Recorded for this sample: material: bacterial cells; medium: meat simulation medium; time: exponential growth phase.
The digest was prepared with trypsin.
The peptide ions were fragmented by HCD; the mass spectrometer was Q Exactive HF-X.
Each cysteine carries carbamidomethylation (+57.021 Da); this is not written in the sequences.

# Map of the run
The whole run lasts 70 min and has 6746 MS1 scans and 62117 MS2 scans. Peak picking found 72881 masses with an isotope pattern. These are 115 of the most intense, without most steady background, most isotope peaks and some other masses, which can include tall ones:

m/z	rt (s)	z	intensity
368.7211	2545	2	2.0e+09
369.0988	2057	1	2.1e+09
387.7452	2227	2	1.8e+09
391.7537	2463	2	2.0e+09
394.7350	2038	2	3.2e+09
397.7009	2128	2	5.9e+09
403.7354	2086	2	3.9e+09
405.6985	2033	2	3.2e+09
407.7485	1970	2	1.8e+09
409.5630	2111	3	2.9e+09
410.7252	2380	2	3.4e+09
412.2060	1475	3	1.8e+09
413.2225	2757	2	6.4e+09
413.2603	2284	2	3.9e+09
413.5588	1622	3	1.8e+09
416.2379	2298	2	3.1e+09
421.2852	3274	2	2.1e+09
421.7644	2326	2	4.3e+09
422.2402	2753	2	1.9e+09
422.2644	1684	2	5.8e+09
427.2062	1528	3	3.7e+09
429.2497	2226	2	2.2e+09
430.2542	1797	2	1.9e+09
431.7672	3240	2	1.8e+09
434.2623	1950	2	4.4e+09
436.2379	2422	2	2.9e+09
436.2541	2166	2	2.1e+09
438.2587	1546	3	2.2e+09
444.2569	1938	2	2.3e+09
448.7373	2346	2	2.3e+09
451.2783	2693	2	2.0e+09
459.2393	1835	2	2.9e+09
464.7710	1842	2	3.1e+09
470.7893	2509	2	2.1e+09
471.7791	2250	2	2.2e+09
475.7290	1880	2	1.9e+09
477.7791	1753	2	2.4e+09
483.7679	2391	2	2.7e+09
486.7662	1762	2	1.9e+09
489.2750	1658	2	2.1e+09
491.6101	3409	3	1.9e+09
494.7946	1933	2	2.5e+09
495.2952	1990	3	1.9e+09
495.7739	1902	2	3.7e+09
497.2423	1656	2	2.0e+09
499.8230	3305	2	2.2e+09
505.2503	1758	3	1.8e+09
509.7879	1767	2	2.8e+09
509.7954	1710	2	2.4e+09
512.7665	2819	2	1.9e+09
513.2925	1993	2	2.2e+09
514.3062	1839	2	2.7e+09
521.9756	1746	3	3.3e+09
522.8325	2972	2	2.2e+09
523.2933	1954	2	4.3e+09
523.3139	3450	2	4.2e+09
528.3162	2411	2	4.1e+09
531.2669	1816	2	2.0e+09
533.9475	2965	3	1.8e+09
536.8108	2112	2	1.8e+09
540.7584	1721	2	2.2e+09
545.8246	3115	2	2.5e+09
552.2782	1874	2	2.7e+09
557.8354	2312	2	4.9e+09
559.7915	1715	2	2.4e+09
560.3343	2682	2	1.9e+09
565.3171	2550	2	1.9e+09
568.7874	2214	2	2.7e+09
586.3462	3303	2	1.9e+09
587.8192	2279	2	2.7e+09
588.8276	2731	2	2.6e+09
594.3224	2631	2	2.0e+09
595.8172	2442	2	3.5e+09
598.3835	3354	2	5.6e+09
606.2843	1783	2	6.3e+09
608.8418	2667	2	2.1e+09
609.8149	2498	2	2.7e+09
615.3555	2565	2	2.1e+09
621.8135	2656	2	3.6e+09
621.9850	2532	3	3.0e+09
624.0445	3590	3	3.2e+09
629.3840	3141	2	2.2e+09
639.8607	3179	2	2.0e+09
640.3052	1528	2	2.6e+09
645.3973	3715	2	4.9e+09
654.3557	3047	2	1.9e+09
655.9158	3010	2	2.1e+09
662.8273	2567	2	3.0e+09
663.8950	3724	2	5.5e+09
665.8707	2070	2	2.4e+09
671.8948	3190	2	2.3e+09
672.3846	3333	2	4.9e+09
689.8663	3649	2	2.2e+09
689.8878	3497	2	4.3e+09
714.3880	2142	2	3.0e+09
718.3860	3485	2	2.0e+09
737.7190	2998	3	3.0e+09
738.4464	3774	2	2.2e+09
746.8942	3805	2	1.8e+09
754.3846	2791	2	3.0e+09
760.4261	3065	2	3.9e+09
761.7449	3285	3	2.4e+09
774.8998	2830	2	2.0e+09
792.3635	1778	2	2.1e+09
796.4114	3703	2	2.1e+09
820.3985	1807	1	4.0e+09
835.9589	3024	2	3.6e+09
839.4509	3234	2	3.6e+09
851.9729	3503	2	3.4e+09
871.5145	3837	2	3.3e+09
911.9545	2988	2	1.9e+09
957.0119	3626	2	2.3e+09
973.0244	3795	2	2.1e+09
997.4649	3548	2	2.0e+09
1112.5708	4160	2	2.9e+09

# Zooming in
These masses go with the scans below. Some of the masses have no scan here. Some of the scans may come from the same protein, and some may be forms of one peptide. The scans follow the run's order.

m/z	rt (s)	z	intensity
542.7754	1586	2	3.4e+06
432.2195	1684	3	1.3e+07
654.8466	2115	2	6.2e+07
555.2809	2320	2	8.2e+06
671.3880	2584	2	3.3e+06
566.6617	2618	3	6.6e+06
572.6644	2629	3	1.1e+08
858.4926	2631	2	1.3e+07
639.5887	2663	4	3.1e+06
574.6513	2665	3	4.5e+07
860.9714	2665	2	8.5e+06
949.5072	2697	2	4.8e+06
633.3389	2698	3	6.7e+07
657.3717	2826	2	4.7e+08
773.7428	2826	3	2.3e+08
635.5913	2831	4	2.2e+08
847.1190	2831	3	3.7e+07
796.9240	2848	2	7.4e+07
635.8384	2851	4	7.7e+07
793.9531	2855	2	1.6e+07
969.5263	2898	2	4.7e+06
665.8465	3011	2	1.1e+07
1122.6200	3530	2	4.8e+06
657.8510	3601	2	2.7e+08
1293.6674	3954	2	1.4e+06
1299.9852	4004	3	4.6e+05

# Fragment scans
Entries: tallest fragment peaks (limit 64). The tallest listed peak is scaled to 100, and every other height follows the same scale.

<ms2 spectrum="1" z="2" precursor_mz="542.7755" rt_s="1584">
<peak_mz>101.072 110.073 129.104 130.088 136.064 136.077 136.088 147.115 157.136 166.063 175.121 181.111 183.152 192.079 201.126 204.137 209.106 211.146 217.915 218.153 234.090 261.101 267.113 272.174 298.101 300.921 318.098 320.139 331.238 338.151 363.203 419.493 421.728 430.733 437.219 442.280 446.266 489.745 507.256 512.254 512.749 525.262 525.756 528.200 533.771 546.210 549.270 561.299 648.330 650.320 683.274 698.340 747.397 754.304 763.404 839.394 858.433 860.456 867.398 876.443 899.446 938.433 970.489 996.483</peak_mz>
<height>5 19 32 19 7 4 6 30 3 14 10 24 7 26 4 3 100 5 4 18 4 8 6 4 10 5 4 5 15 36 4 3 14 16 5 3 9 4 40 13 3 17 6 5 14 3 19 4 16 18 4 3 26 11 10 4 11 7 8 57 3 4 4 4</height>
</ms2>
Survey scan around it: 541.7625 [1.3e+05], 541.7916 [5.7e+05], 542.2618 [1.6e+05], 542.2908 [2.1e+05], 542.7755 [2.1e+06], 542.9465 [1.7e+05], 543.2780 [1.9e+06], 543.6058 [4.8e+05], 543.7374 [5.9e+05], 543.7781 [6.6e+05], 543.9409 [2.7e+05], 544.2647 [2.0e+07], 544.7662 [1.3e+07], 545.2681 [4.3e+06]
Annotated peaks: y1 (147.115), y2 (218.153), y3 (331.238), y4 (446.266), y5 (561.299), y6 (648.330), y7 (747.397), y8 (876.443), y9^2 (507.256), b2 (209.106), b3 (338.151), b4 (437.219), b7 (754.304), b8 (867.398), b9 (938.433), y1-H2O (129.104), y1-NH3 (130.088), y2-NH3 (201.126), y8-H2O (858.433), y9-NH3 (996.483), a2 (181.111), prec-H2O^2 (533.771), int HE (267.113), int SDD (318.098), immonium H (110.073)
Peptide: AHEVSDDLAK
Match confidence: firm
Other possibilities: none
From: ATP-binding protein (CKN69_07080, A0A7Z8G498)

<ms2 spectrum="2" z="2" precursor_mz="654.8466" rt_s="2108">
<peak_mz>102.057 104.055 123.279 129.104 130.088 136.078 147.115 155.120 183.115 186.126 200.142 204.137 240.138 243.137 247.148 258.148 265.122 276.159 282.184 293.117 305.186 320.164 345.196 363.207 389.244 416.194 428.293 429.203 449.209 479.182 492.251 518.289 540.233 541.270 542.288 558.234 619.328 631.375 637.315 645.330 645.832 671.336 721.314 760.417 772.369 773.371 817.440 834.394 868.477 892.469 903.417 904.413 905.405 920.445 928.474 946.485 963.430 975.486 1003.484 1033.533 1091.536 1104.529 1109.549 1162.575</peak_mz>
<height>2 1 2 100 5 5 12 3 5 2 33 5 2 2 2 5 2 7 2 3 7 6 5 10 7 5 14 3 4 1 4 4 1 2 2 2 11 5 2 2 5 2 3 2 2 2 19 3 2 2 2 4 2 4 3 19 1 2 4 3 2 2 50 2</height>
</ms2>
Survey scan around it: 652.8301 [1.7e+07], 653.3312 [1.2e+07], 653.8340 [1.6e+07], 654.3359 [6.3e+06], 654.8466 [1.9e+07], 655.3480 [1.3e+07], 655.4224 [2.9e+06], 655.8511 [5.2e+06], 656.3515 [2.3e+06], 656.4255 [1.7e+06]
Annotated peaks: y1 (147.115), y2 (276.159), y3 (389.244), y4 (518.289), y5 (631.375), y6 (760.417), y7 (817.440), y8 (946.485), y9 (1109.549), y10^2 (619.328), b2 (200.142), b3 (363.207), b4 (492.251), b8 (920.445), b9 (1033.533), b10 (1162.575), y1-H2O (129.104), y1-NH3 (130.088), y2-H2O (258.148), y8-H2O (928.474), y9-H2O (1091.536), b2-NH3 (183.115), b3-H2O (345.196), b8-NH3 (903.417), int EL (243.137), int YE-CO (265.122), int YE (293.117), int EGEL (429.203), int YEGE (479.182), immonium E (102.057), immonium Y (136.078)
Peptide: AKYEGELEIEK
Match confidence: firm
Other possibilities: none
From: dTDP-4-dehydrorhamnose reductase (rfbD, A0A2R7ZYF1)

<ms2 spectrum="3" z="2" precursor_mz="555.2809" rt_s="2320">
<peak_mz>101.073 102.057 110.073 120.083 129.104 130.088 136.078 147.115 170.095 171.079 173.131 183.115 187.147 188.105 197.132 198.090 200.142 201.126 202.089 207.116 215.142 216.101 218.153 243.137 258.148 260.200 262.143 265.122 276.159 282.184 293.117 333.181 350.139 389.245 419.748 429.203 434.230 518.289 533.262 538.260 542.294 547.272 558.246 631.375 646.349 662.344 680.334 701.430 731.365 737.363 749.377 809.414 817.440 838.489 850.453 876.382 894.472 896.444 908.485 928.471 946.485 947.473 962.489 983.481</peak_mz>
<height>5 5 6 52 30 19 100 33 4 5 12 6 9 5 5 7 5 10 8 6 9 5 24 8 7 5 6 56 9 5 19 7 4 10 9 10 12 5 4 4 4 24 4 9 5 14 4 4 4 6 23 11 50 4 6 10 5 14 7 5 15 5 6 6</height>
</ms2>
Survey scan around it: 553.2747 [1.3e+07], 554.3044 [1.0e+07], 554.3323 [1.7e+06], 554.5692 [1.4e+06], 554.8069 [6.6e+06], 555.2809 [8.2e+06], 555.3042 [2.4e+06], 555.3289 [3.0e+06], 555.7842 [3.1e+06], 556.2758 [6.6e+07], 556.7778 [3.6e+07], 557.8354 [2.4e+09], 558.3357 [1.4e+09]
Against scan 2, the neutral mass is about 199.13 Da lighter. Recurring here: that scan's y1, y2, y3, y4, y5, y7 and y8. Shifted by that mass: that scan's b4 to 293.117 (b2 here).
Annotated peaks: y1 (147.115), y2 (276.159), y3 (389.245), y4 (518.289), y5 (631.375), y7 (817.440), y8 (946.485), b2 (293.117), b3 (350.139), y1-H2O (129.104), y1-NH3 (130.088), y2-H2O (258.148), y8-H2O (928.471), a2 (265.122), int EL-CO (215.142), int EL (243.137), int EGEL (429.203), immonium E (102.057), immonium Y (136.078)
Peptide: YEGELEIEK
Match confidence: firm
Other possibilities: none
From: dTDP-4-dehydrorhamnose reductase (rfbD, A0A2R7ZYF1)
Likely co-fragmented peptide: QSFSDLTDAK/2 at m/z 556.28, with b2 (216.101), y2 (218.153), y3 (333.181), y4 (434.230), y6 (662.344), y7 (749.377), y8 (896.444), y9 (983.481)

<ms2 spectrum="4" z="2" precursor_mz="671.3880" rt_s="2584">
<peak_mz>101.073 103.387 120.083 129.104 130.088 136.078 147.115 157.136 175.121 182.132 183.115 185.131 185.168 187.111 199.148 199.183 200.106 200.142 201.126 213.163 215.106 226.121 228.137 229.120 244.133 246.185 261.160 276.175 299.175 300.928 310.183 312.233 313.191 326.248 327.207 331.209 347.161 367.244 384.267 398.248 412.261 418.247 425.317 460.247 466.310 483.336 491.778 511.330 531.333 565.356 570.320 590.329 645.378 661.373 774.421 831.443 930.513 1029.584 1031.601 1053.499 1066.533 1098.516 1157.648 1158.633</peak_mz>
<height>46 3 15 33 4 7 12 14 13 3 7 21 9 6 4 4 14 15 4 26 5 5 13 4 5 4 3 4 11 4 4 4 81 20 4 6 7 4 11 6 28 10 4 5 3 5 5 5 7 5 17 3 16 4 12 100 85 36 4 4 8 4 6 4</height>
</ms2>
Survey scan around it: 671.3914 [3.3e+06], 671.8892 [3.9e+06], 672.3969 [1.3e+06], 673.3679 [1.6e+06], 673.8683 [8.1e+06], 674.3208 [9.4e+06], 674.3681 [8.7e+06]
Annotated peaks: y1 (175.121), y3 (331.209), y4 (418.247), y5 (531.333), y6 (645.378), y7 (774.421), y8 (831.443), y9 (930.513), y10 (1029.584), y11 (1157.648), b2 (185.131), b3 (313.191), b4 (412.261), b5 (511.330), y11-H2O^2 (570.320), a2 (157.136), a4 (384.267), a5 (483.336), int LS-H2O (183.115), int VV (199.148), int AQ (200.106), int QV-CO (200.142), int LS (201.126), int SGV-H2O (226.121), int QV (228.137), int SGV (244.133), int AQV (299.175), int QVV (327.207), int AQVV (398.248), immonium Q (101.073)
Peptide: LAQVVGENLSGVR
Match confidence: firm
Other possibilities: none
From: ATP-binding protein (CKN69_07080, A0A7Z8G498)

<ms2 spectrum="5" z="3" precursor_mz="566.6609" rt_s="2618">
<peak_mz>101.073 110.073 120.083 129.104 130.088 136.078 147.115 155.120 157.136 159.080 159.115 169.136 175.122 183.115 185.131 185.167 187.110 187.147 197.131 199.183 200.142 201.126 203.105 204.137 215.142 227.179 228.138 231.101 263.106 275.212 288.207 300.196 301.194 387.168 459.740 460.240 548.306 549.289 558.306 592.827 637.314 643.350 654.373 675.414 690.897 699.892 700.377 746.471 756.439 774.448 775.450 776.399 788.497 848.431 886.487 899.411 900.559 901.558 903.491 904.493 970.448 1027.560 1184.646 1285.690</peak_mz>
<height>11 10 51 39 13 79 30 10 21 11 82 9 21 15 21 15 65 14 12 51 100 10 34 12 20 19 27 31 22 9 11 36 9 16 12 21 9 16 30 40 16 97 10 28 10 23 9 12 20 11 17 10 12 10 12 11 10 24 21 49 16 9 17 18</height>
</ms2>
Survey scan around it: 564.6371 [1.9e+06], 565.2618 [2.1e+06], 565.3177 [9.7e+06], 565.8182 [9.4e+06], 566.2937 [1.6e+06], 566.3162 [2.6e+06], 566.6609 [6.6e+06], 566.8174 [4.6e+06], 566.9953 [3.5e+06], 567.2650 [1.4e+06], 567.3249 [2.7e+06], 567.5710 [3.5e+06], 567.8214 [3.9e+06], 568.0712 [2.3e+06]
Annotated peaks: y1 (147.115), y2 (275.212), y6 (675.414), y7 (788.497), y12 (1184.646), y12^2 (592.827), y13 (1285.690), y13^2 (643.350), y14^2 (699.892), y15^2 (756.439), b2 (187.110), b3 (300.196), y1-H2O (129.104), y1-NH3 (130.088), a2 (159.115), immonium Q (101.073)
Peptide: SVLITGGN[Ammonia-loss]GQLGTELKK
Match confidence: tentative
Other possibilities: SVLITGGNGQ[Ammonia-loss]LGTELKK, speculative
The fragments leave the site open.
From: dTDP-4-dehydrorhamnose reductase (rfbD, A0A2R7ZYF1), if the peptide is right

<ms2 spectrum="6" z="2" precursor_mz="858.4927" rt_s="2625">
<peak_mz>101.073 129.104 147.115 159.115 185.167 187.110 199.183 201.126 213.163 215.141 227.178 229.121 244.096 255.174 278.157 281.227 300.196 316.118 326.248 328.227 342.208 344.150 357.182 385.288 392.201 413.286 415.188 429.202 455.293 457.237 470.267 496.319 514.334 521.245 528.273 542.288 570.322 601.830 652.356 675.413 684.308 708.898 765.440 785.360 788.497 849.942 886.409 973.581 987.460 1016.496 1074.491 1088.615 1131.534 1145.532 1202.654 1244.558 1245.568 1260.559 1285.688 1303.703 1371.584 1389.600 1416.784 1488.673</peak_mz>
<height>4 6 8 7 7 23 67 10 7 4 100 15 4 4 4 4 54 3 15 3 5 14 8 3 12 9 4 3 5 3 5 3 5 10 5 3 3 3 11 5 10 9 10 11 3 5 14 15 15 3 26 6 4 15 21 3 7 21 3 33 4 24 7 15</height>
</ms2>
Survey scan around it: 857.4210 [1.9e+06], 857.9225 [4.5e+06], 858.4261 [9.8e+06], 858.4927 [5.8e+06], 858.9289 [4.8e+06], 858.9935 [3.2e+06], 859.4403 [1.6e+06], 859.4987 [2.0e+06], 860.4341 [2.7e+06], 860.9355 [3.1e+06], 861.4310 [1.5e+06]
Annotated peaks: y1 (147.115), y6 (675.413), y7 (788.497), y9 (973.581), y10 (1088.615), y12 (1202.654), y12^2 (601.830), y13 (1303.703), y13^2 (652.356), y14 (1416.784), y14^2 (708.898), y15^2 (765.440), b2 (187.110), b3 (300.196), b4 (413.286), b5 (514.334), y1-H2O (129.104), y13-H2O (1285.688), b5-H2O (496.319), a2 (159.115), a4 (385.288), int VLI (326.248), int LIT (328.227), immonium Q (101.073)
Peptide: SVLITGGN[Deamidated]GQLGTELKK
Match confidence: firm
Other possibilities: none
From: dTDP-4-dehydrorhamnose reductase (rfbD, A0A2R7ZYF1)

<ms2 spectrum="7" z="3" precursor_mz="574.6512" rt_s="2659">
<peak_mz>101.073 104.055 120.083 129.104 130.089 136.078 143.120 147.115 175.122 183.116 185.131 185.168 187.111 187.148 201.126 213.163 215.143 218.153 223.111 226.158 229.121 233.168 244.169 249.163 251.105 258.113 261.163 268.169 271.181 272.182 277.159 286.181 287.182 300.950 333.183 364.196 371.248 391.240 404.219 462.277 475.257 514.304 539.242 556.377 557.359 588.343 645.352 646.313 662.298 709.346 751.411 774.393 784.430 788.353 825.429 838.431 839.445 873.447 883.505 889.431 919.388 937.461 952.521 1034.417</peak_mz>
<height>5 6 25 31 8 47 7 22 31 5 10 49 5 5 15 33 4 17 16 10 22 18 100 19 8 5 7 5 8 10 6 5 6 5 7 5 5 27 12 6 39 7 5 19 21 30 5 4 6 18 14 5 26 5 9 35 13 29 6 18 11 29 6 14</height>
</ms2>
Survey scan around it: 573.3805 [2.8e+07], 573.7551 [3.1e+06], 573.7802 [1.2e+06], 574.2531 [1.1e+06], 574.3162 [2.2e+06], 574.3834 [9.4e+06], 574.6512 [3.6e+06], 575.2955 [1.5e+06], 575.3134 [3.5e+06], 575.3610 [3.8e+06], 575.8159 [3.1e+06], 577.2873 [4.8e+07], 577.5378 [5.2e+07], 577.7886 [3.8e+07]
Annotated peaks: y1 (147.115), y2 (218.153), y3 (333.183), y4 (404.219), y5 (475.257), y6 (588.343), y7 (751.411), y8 (838.431), b7 (784.430), b8 (883.505), y1-H2O (129.104), y1-NH3 (130.089), y2-NH3 (201.126), b9-H2O (952.521), int AAD (258.113), immonium Q (101.073), immonium Y (136.078)
Peptide: KLLDEQGVSYIAADAK as its M+1 isotope
Match confidence: firm
Other possibilities: none
From: dTDP-4-dehydrorhamnose reductase (rfbD, A0A2R7ZYF1)

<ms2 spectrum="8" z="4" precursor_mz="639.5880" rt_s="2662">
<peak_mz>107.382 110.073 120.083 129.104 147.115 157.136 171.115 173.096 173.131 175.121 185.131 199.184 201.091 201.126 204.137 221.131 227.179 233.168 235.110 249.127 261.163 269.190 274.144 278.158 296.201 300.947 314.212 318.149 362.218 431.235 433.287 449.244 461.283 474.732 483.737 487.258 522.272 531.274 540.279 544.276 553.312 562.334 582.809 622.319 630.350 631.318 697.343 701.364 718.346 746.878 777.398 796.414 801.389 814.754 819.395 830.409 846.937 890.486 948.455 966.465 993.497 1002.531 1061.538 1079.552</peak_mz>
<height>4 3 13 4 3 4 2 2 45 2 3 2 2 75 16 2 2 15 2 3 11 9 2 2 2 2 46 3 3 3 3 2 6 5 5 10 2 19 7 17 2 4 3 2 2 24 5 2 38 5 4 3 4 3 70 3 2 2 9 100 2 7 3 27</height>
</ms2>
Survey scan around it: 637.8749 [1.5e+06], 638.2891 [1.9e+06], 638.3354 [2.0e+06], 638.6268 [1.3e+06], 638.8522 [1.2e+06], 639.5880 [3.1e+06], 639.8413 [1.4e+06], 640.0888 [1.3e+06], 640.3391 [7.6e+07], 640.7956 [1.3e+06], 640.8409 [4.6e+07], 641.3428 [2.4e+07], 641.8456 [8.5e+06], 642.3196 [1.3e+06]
Annotated peaks: y1 (175.121), y6^3 (278.158), y9^2 (582.809), y11^2 (697.343), y12^2 (746.878), y13^2 (796.414), y13^3 (531.274), y14^2 (846.937), y17^2 (1002.531), y21^3 (814.754), b2 (185.131), b12-NH3^2 (630.350), a2 (157.136), immonium H (110.073), immonium F (120.083)
Peptide: LAETHPTLTVVNDQFGRPTW[Oxidation]TR
Match confidence: speculative
Other possibilities: none
From: dTDP-4-dehydrorhamnose reductase (rfbD, A0A2R7ZYF1), if the peptide is right

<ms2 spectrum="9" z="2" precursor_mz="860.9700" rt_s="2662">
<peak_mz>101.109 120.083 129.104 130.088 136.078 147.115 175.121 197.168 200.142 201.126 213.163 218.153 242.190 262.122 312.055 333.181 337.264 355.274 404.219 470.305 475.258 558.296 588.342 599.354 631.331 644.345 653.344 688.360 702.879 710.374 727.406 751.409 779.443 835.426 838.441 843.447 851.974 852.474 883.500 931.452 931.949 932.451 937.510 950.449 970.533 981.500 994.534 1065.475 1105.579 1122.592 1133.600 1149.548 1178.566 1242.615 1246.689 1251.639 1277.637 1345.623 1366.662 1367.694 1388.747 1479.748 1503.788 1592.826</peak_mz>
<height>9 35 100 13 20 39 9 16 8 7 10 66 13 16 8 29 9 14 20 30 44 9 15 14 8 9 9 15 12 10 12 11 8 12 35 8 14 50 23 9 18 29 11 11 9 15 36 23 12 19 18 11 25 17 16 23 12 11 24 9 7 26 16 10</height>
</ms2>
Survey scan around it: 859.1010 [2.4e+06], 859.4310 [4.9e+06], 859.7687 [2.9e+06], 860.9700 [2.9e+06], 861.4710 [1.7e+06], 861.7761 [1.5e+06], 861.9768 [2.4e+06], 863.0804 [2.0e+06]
Annotated peaks: y1 (147.115), y2 (218.153), y3 (333.181), y4 (404.219), y5 (475.258), y6 (588.342), y7 (751.409), y8 (838.441), y9 (937.510), y10 (994.534), y11 (1122.592), y12 (1251.639), y13 (1366.662), y14 (1479.748), y15 (1592.826), b2 (242.190), b3 (355.274), b4 (470.305), b5 (599.354), b6 (727.406), b8 (883.500), b9 (970.533), b10 (1133.600), b11 (1246.689), b13 (1388.747), b14 (1503.788), y1-H2O (129.104), y1-NH3 (130.088), y2-H2O (200.142), y2-NH3 (201.126), b3-H2O (337.264), b6-NH3 (710.374), b10-H2O^2 (558.296), a1 (101.109), immonium Y (136.078)
Peptide: KLLDEQGVSYIAADAK
Match confidence: firm
Other possibilities: none
From: dTDP-4-dehydrorhamnose reductase (rfbD, A0A2R7ZYF1)

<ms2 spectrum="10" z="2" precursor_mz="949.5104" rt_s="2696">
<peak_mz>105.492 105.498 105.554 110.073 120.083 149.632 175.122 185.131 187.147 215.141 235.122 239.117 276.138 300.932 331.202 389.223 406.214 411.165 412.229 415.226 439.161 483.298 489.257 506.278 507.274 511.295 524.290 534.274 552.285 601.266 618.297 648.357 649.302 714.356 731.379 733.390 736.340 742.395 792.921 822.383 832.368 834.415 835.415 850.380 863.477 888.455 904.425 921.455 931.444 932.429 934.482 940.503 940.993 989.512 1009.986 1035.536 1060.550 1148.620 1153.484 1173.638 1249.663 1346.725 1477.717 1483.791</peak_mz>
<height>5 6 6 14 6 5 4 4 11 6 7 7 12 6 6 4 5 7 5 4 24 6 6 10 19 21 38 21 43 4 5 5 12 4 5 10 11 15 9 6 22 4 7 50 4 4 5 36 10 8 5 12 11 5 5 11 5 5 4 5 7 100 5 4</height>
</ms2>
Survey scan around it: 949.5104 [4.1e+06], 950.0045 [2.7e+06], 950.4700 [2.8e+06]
Annotated peaks: y1 (175.122), y4 (507.274), y6 (736.340), y7 (835.415), y8 (934.482), y9 (1035.536), y10 (1148.620), y11 (1249.663), y12 (1346.725), y13 (1483.791), y13^2 (742.395), y14^2 (792.921), b2 (185.131), b4 (415.226), b5 (552.285), b8 (863.477), y13-H2O^2 (733.390), b5-H2O (534.274), a5 (524.290), prec-H2O^2 (940.503), prec-NH3^2 (940.993), int TL-CO (187.147), int TL (215.141), int HP (235.122), int TH (239.117), int QF (276.138), immonium H (110.073), immonium F (120.083)
Peptide: LAETHPTLTVVNDQFGR
Match confidence: firm
Other possibilities: none
From: dTDP-4-dehydrorhamnose reductase (rfbD, A0A2R7ZYF1)

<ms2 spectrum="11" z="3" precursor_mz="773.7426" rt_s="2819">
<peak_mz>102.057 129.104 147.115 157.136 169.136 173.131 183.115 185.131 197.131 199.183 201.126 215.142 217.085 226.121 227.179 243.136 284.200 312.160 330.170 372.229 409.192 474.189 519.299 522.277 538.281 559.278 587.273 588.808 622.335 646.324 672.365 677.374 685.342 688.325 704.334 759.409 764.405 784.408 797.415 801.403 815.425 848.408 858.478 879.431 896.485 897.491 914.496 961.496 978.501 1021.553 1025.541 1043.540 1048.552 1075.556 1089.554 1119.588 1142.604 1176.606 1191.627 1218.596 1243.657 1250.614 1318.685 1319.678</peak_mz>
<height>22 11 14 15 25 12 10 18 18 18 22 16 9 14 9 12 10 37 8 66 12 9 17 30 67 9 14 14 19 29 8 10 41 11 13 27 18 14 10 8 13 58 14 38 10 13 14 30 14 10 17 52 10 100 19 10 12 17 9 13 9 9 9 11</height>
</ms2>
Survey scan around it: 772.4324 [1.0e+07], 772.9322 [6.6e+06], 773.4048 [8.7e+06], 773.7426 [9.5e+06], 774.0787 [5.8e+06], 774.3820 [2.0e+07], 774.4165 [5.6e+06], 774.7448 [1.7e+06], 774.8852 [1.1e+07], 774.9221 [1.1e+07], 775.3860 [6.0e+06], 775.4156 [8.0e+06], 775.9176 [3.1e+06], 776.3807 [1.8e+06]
Annotated peaks: y1 (147.115), y3 (372.229), y4 (519.299), y6 (677.374), y7 (764.405), y8 (879.431), y9 (978.501), y10 (1075.556), y10^2 (538.281), y11 (1176.606), y11^2 (588.808), b2 (243.136), b7 (815.425), b8 (914.496), b9 (1043.540), b9^2 (522.277), b10 (1142.604), b11 (1243.657), b11^2 (622.335), y1-H2O (129.104), y15-NH3^2 (801.403), b7-H2O (797.415), b8-H2O (896.485), a1 (102.057), a2 (215.142), int PV-CO (169.136), int VT-CO (173.131), int VT-H2O (183.115), int PV (197.131), int IL-CO (199.183), int VT (201.126), int DT (217.085), int PQ (226.121), int IL (227.179), int PVD (312.160), int EVT (330.170), b8-H2O M+1 (897.491)
Peptide: EILKDTDVEVTPVDSSAFPQK as its M+1 isotope
Match confidence: firm
Other possibilities: none
From: dTDP-4-dehydrorhamnose reductase (rfbD, A0A2R7ZYF1)

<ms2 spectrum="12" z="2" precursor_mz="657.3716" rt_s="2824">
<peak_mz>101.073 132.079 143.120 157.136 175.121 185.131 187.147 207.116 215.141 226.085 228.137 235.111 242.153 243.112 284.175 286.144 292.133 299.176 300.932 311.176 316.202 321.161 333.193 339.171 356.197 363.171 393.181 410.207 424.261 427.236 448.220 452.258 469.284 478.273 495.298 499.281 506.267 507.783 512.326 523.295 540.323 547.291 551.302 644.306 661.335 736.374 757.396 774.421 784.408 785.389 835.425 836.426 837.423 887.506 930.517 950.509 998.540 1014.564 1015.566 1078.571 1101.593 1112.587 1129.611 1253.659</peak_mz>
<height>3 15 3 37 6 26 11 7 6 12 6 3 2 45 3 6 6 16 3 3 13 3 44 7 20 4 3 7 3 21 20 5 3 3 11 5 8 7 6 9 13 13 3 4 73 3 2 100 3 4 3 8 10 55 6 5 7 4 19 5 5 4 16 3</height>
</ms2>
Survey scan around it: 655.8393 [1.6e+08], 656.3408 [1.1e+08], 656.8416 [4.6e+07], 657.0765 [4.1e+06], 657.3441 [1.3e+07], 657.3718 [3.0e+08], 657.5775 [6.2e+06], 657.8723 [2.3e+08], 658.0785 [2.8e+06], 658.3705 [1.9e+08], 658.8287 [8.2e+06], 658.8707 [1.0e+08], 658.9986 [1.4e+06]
Annotated peaks: y1 (175.121), y3 (333.193), y4 (448.220), y5 (547.291), y6 (661.335), y7 (774.421), y8 (887.506), y9 (1015.566), y10 (1129.611), b2 (185.131), b3 (299.176), b4 (427.236), b5 (540.323), y6-NH3 (644.306), y7-NH3 (757.396), y9-NH3 (998.540), y9-H2O^2 (499.281), y10-NH3 (1112.587), b4-NH3 (410.207), b5-NH3 (523.295), a2 (157.136), a5 (512.326), int LN (228.137), int QL (242.153), int NQ (243.112), int LNQ (356.197), int LNQL (469.284), immonium Q (101.073)
Peptide: ALNQLINVDGTR
Match confidence: firm
Other possibilities: none
From: dTDP-4-dehydrorhamnose reductase (rfbD, A0A2R7ZYF1)

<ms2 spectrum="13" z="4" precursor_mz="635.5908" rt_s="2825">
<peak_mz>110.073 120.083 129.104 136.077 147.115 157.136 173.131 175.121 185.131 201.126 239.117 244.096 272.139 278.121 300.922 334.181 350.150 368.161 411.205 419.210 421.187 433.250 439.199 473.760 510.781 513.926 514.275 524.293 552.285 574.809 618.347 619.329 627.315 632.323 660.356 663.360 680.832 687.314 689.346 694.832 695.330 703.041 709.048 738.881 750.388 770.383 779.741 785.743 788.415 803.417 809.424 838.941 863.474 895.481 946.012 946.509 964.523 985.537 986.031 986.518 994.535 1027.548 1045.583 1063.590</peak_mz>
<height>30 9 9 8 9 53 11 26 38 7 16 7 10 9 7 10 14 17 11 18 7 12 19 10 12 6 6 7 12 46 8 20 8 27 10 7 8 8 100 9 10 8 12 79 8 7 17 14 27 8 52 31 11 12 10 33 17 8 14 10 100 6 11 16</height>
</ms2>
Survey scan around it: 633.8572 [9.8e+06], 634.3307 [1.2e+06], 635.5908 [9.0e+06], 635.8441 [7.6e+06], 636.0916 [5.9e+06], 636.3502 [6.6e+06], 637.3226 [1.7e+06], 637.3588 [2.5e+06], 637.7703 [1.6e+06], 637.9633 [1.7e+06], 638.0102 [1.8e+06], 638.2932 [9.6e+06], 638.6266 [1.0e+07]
Compared with scan 10, the neutral mass is about 641.33 Da heavier. The peaks in common include that scan's b2, b5, b8 and y1.
Annotated peaks: y1 (175.121), y5 (660.356), y8^2 (510.781), y9^2 (574.809), y10^2 (632.323), y11^2 (689.346), y12^2 (738.881), y13^2 (788.415), y14^2 (838.941), y15^2 (895.481), y16^2 (946.012), y17^2 (994.535), y17^3 (663.360), y18^3 (709.048), y20^3 (785.743), y21^3 (809.424), b2 (185.131), b5 (552.285), b7 (750.388), b8 (863.474), b9 (964.523), b10 (1063.590), y11-NH3^2 (680.832), y17-H2O^2 (985.537), b9-H2O (946.509), b9-H2O^2 (473.760), b10-H2O (1045.583), a2 (157.136), a5 (524.293), int TV-CO (173.131), int TV (201.126), int TH (239.117), int DQ (244.096), int ETH-H2O (350.150), int ETH (368.161), int AETH (439.199), immonium H (110.073), immonium F (120.083), y17-H2O^2 M+1 (986.031)
Peptide: LAETHPTLTVVNDQFGRPTWTR
Match confidence: firm
Other possibilities: none
From: dTDP-4-dehydrorhamnose reductase (rfbD, A0A2R7ZYF1)

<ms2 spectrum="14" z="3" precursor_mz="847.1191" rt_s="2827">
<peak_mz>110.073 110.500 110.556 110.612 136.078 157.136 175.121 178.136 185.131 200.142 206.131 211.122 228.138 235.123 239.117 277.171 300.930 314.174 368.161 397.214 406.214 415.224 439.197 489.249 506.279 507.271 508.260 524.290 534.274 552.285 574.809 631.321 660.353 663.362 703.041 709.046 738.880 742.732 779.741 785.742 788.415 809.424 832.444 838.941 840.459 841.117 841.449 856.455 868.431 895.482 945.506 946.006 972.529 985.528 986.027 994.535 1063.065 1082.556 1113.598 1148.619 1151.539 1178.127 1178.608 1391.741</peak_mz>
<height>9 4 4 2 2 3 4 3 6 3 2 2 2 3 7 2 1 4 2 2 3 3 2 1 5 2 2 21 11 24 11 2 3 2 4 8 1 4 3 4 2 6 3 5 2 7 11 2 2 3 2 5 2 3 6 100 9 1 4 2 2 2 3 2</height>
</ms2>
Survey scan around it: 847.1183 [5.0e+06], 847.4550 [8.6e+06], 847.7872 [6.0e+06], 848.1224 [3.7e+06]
The same neutral mass as scan 13, at another charge and at about the same time. The peaks in common include that scan's y12^2, y13^2, y14^2, y15^2, y16^2, y17^2, y20^3 and y21^3.
Annotated peaks: y1 (175.121), y5 (660.353), y9 (1148.619), y9^2 (574.809), y12^2 (738.880), y13^2 (788.415), y14^2 (838.941), y15^2 (895.482), y16^2 (946.006), y17^2 (994.535), y18^2 (1063.065), y19^2 (1113.598), y19^3 (742.732), y20^3 (785.742), y21^3 (809.424), b2 (185.131), b3 (314.174), b4 (415.224), b5 (552.285), b13 (1391.741), y7-NH3 (856.455), y17-H2O^2 (985.528), y17-NH3^2 (986.027), b4-H2O (397.214), b5-H2O (534.274), a2 (157.136), a5 (524.290), prec-H2O^3 (841.117), prec-NH3^3 (841.449), int TH-CO (211.122), int HP (235.123), int TH (239.117), int ETH (368.161), int AETH (439.197), immonium H (110.073)
Peptide: LAETHPTLTVVNDQFGRPTWTR
Match confidence: firm
Other possibilities: none
From: dTDP-4-dehydrorhamnose reductase (rfbD, A0A2R7ZYF1)

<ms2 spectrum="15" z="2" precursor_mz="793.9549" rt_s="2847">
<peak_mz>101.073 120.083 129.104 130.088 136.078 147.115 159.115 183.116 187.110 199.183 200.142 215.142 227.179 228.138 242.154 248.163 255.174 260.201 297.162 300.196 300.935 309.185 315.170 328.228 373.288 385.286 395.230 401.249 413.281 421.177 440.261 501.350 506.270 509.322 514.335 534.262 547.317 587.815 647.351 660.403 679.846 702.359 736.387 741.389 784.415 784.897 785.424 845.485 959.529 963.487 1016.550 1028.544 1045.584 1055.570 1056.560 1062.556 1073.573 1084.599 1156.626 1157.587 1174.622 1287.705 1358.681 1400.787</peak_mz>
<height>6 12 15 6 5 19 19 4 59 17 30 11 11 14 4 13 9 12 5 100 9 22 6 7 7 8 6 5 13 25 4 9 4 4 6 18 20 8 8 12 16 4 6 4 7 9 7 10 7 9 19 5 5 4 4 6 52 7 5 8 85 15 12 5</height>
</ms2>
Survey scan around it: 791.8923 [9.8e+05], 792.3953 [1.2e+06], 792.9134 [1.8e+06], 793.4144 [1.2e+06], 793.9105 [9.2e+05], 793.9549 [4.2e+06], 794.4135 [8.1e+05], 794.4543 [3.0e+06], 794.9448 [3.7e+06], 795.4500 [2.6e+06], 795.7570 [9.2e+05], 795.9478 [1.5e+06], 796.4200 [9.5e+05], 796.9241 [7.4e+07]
Against scan 6, this peptide measures about 129.08 Da lighter. Recurring here: that scan's b2, b3, b4, b5 and y1. Shifted by that mass, divided by the ion's charge: that scan's y10 to 959.529 (y9 here), y12 to 1073.573 (y11 here), y13 to 1174.622 (y12 here), y13^2 to 587.815 (y12^2 here), y14 to 1287.705 (y13 here).
Annotated peaks: y1 (147.115), y2 (260.201), y5 (547.317), y6 (660.403), y8 (845.485), y9 (959.529), y10 (1016.550), y11 (1073.573), y12 (1174.622), y12^2 (587.815), y13 (1287.705), y14 (1400.787), b2 (187.110), b3 (300.196), b4 (413.281), b5 (514.335), y1-H2O (129.104), y1-NH3 (130.088), y11-H2O (1055.570), y12-NH3 (1157.587), a2 (159.115), a4 (385.286), int LI-CO (199.183), int IT (215.142), int LI (227.179), int QL (242.154), int LIT (328.228), immonium Q (101.073)
Peptide: SVLITGGNGQLGTELK
Match confidence: firm
Other possibilities: none
From: dTDP-4-dehydrorhamnose reductase (rfbD, A0A2R7ZYF1)

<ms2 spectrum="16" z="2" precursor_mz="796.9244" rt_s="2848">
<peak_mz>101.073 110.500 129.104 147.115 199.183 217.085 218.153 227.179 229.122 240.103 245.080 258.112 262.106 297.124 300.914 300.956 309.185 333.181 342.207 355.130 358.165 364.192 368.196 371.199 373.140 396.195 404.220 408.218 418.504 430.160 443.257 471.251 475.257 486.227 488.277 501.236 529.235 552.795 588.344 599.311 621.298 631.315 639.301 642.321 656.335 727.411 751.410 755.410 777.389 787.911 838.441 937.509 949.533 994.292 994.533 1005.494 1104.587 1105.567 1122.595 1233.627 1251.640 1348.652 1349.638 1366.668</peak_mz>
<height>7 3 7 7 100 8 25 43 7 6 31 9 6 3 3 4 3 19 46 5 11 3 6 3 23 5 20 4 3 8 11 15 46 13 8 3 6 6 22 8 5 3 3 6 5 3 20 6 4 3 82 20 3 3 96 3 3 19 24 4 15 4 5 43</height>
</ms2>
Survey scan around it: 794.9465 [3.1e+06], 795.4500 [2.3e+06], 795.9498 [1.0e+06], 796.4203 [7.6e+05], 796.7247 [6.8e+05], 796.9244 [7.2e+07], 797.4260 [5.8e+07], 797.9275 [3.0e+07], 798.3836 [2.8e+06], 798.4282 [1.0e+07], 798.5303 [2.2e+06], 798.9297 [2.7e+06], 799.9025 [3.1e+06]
Relative to scan 9, the neutral mass is about 128.09 Da lighter. Shared peaks include scan 9's y6, y7, y8, y9, y10, y11, y12 and y13. Moved by the same mass: scan 9's b3 to 227.179 (b2 here), b4 to 342.207 (b3 here), b5 to 471.251 (b4 here), b6 to 599.311 (b5 here), b8 to 755.410 (b7 here).
Annotated peaks: y1 (147.115), y2 (218.153), y3 (333.181), y4 (404.220), y5 (475.257), y6 (588.344), y7 (751.410), y8 (838.441), y9 (937.509), y10 (994.533), y11 (1122.595), y12 (1251.640), y13 (1366.668), b2 (227.179), b3 (342.207), b4 (471.251), b5 (599.311), b6 (656.335), b7 (755.410), b9 (1005.494), y1-H2O (129.104), y11-H2O (1104.587), y11-NH3 (1105.567), y11-H2O^2 (552.795), y12-H2O (1233.627), y13-H2O (1348.652), y13-NH3 (1349.638), b6-NH3 (639.301), a2 (199.183), a4 (443.257), a7 (727.411), prec-H2O^2 (787.911), int DE-CO (217.085), int LD (229.122), int EQ-H2O (240.103), int DE (245.080), int EQ (258.112), int DEQ-H2O (355.130), int LDE (358.165), int SYI (364.192), int IAAD (371.199), int DEQ (373.140), int DEQG (430.160), int LDEQ (486.227), immonium Q (101.073)
Peptide: LLDEQGVSYIAADAK
Match confidence: firm
Other possibilities: none
From: dTDP-4-dehydrorhamnose reductase (rfbD, A0A2R7ZYF1)

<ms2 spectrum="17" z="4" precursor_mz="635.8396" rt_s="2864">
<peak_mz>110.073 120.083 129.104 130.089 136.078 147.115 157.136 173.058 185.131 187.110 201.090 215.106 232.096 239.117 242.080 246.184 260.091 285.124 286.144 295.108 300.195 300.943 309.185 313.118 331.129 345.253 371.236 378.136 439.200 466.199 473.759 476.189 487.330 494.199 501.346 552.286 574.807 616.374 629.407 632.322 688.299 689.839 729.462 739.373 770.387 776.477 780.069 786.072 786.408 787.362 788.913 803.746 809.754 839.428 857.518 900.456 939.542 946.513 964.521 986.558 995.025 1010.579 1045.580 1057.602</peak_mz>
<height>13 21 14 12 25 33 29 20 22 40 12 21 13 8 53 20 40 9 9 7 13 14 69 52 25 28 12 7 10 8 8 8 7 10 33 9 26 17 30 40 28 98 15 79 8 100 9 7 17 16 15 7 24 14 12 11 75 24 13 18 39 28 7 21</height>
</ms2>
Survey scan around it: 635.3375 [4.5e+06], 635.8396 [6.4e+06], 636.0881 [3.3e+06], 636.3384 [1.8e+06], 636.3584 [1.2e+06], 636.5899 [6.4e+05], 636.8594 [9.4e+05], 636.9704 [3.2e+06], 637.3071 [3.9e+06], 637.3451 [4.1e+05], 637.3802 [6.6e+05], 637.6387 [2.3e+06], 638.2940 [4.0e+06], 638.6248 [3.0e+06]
Against scan 14, the neutral mass is about 0.99 Da heavier. Recurring here: that scan's b2, b5 and y9^2. Shifted by that mass, divided by the ion's charge: scan 14's y12^2 to 739.373, y13^2 to 788.913, y14^2 to 839.428, y17^2 to 995.025, y20^3 to 786.072.
Annotated peaks: y9^2 (574.807), y10^2 (632.322), y11^2 (689.839), y12^2 (739.373), y13^2 (788.913), y14^2 (839.428), y17^2 (995.025), y20^3 (786.072), y21^3 (809.754), b2 (185.131), b5 (552.286), b9 (964.521), b9-H2O (946.513), b9-H2O^2 (473.759), b10-H2O (1045.580), a2 (157.136), int TVV (300.195), int AETH (439.200), immonium H (110.073), immonium F (120.083), y20^3 M+1 (786.408)
Peptide: LAETHPTLTVVN[Deamidated]DQFGRPTWTR
Match confidence: good
Other possibilities: none
From: dTDP-4-dehydrorhamnose reductase (rfbD, A0A2R7ZYF1)

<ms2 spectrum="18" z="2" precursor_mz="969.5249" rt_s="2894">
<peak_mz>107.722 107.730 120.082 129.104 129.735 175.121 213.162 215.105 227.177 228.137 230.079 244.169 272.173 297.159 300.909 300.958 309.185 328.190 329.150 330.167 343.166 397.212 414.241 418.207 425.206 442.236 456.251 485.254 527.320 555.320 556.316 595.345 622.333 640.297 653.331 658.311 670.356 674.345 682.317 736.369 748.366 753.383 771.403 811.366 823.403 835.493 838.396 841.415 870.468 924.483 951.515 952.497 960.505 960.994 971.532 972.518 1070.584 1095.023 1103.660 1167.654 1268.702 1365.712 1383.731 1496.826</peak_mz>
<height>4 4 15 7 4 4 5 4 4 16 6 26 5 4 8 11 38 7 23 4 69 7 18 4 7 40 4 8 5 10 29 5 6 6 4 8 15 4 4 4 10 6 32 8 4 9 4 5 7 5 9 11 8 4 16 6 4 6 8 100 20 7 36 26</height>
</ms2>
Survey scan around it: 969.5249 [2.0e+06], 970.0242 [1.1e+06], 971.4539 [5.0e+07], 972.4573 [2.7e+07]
Annotated peaks: y2 (244.169), y5 (556.316), y6 (670.356), y9 (971.532), y11 (1167.654), y12 (1268.702), y13 (1383.731), y14 (1496.826), b2 (228.137), b3 (343.166), b4 (442.236), b5 (555.320), b7 (771.403), y1-H2O (129.104), y6-NH3 (653.331), b4-NH3 (425.206), b7-H2O (753.383), b13-NH3 (1365.712), a4 (414.241), int VL (213.162), int DV (215.105), int ND (230.079), int DVL (328.190), int NDV (329.150), int LDT (330.167)
Peptide: INDVLDTPVTVTNPSQPK
Match confidence: firm
Other possibilities: none
From: ATP-binding protein (CKN69_07080, A0A7Z8G498)

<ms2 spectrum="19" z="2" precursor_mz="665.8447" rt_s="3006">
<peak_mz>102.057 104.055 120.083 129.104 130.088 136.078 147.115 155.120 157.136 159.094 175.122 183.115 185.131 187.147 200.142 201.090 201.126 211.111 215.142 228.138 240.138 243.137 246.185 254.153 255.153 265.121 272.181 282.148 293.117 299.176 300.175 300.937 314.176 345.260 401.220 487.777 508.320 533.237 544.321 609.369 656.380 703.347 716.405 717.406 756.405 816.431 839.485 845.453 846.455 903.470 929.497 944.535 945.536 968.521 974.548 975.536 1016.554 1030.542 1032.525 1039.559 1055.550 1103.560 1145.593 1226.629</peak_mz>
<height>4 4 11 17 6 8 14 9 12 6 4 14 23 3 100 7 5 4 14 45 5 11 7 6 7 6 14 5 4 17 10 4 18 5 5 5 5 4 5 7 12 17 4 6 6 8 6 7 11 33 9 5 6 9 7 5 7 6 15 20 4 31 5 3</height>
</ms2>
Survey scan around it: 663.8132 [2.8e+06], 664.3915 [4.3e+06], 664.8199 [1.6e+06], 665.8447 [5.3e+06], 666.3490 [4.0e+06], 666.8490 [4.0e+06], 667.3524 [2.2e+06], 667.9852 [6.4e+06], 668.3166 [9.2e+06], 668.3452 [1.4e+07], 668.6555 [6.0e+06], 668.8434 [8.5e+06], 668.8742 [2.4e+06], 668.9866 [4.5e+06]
Annotated peaks: y1 (147.115), y2 (246.185), y4 (508.320), y5 (609.369), y6 (756.405), y7 (903.470), y8 (1032.525), y9 (1103.560), b2 (228.138), b3 (299.176), y1-H2O (129.104), y1-NH3 (130.088), y8-CH4SO (968.521), y9-CH4SO (1039.559), b2-NH3 (211.111), b3-NH3 (282.148), a2 (200.142), int AE (201.090), int TY (265.121), immonium E (102.057), immonium M (104.055), immonium F (120.083), immonium Y (136.078)
Peptide: NLAEFM[Oxidation]TYVVK
Match confidence: good
Other possibilities: none
From: dTDP-4-dehydrorhamnose reductase (rfbD, A0A2R7ZYF1)
Likely co-fragmented peptide: LAELSLGLRQDD/2 at m/z 665.36, with b2 (185.131), b3 (314.176), y4 (533.237), y6 (703.347), y7 (816.431), y9 (1016.554), y10 (1145.593)

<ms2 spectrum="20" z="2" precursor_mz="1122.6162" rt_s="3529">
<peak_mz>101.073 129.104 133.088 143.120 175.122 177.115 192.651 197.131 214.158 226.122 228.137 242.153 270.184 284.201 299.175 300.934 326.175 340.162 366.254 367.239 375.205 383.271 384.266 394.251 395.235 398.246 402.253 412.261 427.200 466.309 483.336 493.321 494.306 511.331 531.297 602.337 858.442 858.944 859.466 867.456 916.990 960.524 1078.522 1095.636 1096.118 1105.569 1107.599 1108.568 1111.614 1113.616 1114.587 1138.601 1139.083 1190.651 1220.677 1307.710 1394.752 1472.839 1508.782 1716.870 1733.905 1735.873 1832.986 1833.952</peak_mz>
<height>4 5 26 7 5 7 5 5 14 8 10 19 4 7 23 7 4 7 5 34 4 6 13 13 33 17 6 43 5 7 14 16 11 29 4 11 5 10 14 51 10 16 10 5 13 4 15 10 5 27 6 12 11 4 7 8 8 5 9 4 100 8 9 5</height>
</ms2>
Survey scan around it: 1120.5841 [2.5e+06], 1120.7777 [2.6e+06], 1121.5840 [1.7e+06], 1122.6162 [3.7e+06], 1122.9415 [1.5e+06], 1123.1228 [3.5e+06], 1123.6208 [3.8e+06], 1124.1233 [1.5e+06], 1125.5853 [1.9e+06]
Annotated peaks: y1 (175.122), y3 (402.253), y4 (531.297), y5 (602.337), y8 (859.466), y9 (960.524), y10 (1107.599), y11 (1220.677), y12 (1307.710), y13 (1394.752), y14 (1508.782), y16 (1733.905), y16^2 (867.456), y17 (1832.986), y17^2 (916.990), b2 (242.153), b3 (299.175), b4 (412.261), b5 (511.331), y16-NH3 (1716.870), y16-H2O^2 (858.442), y16-NH3^2 (858.944), b4-H2O (394.251), b4-NH3 (395.235), b5-H2O (493.321), b5-NH3 (494.306), a1 (101.073), a2 (214.158), a4 (384.266), a5 (483.336), prec-H2O^2 (1113.616), int VP (197.131), int PQ (226.122), int NL (228.137), int GIV (270.184), int IGI (284.201), int GIVP (367.239), int IGIV (383.271), int PQNS (427.200)
Peptide: QIGIVPQNSSLFTGSIAENLR
Match confidence: firm
Other possibilities: none
From: ATP-binding protein (CKN69_07080, A0A7Z8G498)

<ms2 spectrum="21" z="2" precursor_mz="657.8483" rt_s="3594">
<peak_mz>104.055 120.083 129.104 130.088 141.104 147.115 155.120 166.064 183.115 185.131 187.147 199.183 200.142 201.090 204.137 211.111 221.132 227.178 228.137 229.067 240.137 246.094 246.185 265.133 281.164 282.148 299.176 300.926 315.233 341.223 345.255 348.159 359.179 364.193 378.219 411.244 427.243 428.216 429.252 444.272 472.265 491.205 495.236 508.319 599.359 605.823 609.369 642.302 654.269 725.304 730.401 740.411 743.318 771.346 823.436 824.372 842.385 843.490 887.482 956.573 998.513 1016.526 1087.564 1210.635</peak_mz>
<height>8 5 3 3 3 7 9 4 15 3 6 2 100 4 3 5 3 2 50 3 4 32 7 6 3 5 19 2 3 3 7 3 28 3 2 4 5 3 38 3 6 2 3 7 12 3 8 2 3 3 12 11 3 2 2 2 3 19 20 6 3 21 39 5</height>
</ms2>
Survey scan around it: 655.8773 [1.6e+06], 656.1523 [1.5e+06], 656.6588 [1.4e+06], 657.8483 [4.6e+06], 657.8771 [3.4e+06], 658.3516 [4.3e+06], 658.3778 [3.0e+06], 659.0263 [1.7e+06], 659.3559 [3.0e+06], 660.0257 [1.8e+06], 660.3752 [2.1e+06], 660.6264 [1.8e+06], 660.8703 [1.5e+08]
Relative to scan 19, the neutral mass is about 15.99 Da lighter. The peaks in common include that scan's b2, b3, y1, y2, y4 and y5. Moved by the same mass: scan 19's y6 to 740.411, y7 to 887.482, y8 to 1016.526, y9 to 1087.564.
Annotated peaks: y1 (147.115), y2 (246.185), y3 (345.255), y4 (508.319), y5 (609.369), y6 (740.411), y7 (887.482), y8 (1016.526), y9 (1087.564), b2 (228.137), b3 (299.176), b4 (428.216), y1-H2O (129.104), y1-NH3 (130.088), y8-H2O (998.513), b2-NH3 (211.111), b3-H2O (281.164), b3-NH3 (282.148), a2 (200.142), int LA (185.131), int AE (201.090), int AEF (348.159), int TYV (364.193), int MTYV (495.236), immonium M (104.055), immonium F (120.083)
Peptide: NLAEFMTYVVK
Match confidence: firm
Other possibilities: none
From: dTDP-4-dehydrorhamnose reductase (rfbD, A0A2R7ZYF1)
Likely co-fragmented peptide: MNLILMGLPGAGK/2 at m/z 657.88, with y2 (204.137), b2 (246.094), b3 (359.179), y5 (429.252), b4 (472.265), y7 (599.359), y8 (730.401), y9 (843.490), y10 (956.573)

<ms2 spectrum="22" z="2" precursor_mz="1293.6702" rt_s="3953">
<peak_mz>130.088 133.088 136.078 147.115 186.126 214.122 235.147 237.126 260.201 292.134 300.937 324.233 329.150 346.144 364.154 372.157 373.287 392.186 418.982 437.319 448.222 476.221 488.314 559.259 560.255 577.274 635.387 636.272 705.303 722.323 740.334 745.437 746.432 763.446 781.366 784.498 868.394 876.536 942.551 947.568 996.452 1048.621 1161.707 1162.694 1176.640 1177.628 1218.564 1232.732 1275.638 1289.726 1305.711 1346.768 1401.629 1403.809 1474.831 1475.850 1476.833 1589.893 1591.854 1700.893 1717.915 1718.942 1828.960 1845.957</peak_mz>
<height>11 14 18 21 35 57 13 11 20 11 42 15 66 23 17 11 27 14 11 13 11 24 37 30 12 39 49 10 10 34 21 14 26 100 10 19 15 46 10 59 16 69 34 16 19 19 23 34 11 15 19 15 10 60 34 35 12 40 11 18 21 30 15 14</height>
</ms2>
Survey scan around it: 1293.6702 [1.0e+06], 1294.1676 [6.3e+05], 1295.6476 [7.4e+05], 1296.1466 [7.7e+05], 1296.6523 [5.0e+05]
Annotated peaks: y1 (147.115), y2 (260.201), y3 (373.287), y4 (488.314), y5 (635.387), y6 (763.446), y7 (876.536), y8 (947.568), y9 (1048.621), y10 (1161.707), y11 (1232.732), y13 (1403.809), y14 (1474.831), y15 (1589.893), b2 (214.122), b3 (329.150), b4 (476.221), b5 (577.274), b6 (740.334), b7 (868.394), b8 (996.452), y1-NH3 (130.088), y6-H2O (745.437), y16-NH3 (1700.893), y17-NH3 (1828.960), b5-H2O (559.259), b6-H2O (722.323), a2 (186.126), a4 (448.222), int YQ (292.134), int DFT-H2O (346.144), int DFT (364.154), int QQD (372.157), immonium Y (136.078)
Peptide: NVDFTYQQDAGNALTAIQFDLLK as its M+1 isotope
Match confidence: firm
Other possibilities: none
From: ATP-binding protein (CKN69_07080, A0A7Z8G498)

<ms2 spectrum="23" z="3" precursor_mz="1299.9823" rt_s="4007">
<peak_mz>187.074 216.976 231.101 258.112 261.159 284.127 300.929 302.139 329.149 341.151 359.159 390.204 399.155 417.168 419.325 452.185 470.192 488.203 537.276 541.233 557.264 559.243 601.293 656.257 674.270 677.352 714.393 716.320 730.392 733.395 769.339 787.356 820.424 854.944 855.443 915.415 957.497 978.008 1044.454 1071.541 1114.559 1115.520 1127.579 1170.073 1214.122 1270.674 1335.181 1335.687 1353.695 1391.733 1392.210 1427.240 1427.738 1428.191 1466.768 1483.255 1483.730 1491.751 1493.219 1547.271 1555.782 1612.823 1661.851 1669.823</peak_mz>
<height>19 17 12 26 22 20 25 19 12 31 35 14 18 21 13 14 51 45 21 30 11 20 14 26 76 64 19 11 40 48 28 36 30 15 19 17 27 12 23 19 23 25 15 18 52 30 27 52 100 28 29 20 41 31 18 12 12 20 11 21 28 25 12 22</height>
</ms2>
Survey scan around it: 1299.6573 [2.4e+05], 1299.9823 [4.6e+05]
Annotated peaks: y3 (261.159), y4 (390.204), y5 (537.276), y7 (733.395), y8 (820.424), y9 (957.497), y11 (1127.579), y13 (1353.695), y13^2 (677.352), y14 (1466.768), y16^2 (854.944), y18^2 (978.008), y21^2 (1114.559), y23^2 (1214.122), y24^2 (1270.674), y25^2 (1335.181), y26^2 (1391.733), y27^2 (1427.240), y28^2 (1491.751), y29^2 (1555.782), b2 (187.074), b3 (258.112), b4 (359.159), b5 (488.203), b6 (559.243), b7 (674.270), b8 (787.356), b9 (915.415), b10 (1044.454), b16 (1669.823), y13-H2O (1335.687), y22-NH3^2 (1170.073), y28-NH3^2 (1483.255), y29-NH3^2 (1547.271), b4-H2O (341.151), b5-H2O (470.192), b6-H2O (541.233), b7-H2O (656.257), b8-H2O (769.339), int TE (231.101), int PEG (284.127), int ATE (302.139), int QEA (329.149), int DATE (417.168), y16^2 M+1 (855.443), y27^2 M+1 (1427.738)
Peptide: ADATEADIQEALEIAQSADFVNQLPEGIHSPVFEGGK as its M+1 isotope
Match confidence: firm
Other possibilities: none
From: ATP-binding protein (CKN69_07080, A0A7Z8G498)

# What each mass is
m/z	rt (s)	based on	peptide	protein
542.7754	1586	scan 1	AHEVSDDLAK	ATP-binding protein (A0A7Z8G498)
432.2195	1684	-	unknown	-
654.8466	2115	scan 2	AKYEGELEIEK	rfbD
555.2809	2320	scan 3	YEGELEIEK	rfbD
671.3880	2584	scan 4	LAQVVGENLSGVR	ATP-binding protein (A0A7Z8G498)
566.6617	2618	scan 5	SVLITGGN[Ammonia-loss]GQLGTELKK (only a guess)	rfbD, if the peptide is right
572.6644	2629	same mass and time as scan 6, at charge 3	SVLITGGN[Deamidated]GQLGTELKK	rfbD
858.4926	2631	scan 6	SVLITGGN[Deamidated]GQLGTELKK	rfbD
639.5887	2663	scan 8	LAETHPTLTVVNDQFGRPTW[Oxidation]TR (only a guess)	rfbD, if the peptide is right
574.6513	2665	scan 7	KLLDEQGVSYIAADAK as its M+1 isotope	rfbD
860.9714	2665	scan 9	KLLDEQGVSYIAADAK	rfbD
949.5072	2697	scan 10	LAETHPTLTVVNDQFGR	rfbD
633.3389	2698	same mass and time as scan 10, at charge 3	LAETHPTLTVVNDQFGR	rfbD
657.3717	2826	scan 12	ALNQLINVDGTR	rfbD
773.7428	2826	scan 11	EILKDTDVEVTPVDSSAFPQK as its M+1 isotope	rfbD
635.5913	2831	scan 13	LAETHPTLTVVNDQFGRPTWTR	rfbD
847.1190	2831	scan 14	LAETHPTLTVVNDQFGRPTWTR	rfbD
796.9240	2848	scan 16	LLDEQGVSYIAADAK	rfbD
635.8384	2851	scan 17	LAETHPTLTVVN[Deamidated]DQFGRPTWTR	rfbD
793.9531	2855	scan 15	SVLITGGNGQLGTELK	rfbD
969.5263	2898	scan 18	INDVLDTPVTVTNPSQPK	ATP-binding protein (A0A7Z8G498)
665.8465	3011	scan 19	NLAEFM[Oxidation]TYVVK	rfbD
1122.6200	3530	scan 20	QIGIVPQNSSLFTGSIAENLR	ATP-binding protein (A0A7Z8G498)
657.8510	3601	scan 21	NLAEFMTYVVK	rfbD
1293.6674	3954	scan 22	NVDFTYQQDAGNALTAIQFDLLK as its M+1 isotope	ATP-binding protein (A0A7Z8G498)
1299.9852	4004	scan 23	ADATEADIQEALEIAQSADFVNQLPEGIHSPVFEGGK as its M+1 isotope	ATP-binding protein (A0A7Z8G498)

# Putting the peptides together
- Scans 1, 4, 18, 20, 22 and 23: 6 peptides of ATP-binding protein (CKN69_07080, A0A7Z8G498). These scans cover residues 191-203, 218-227, 306-323, 341-363, 413-433 and 437-473 of its 583 residues.
- Scans 2, 3, 6, 7, 9, 10, 11, 12, 13, 14, 15, 16, 17, 19 and 21: 11 peptides of dTDP-4-dehydrorhamnose reductase (rfbD, A0A2R7ZYF1). These scans cover residues 2-33, 73-84, 129-139, 167-199 and 223-243 of its 280 residues. Scans 5 and 8 may belong here too.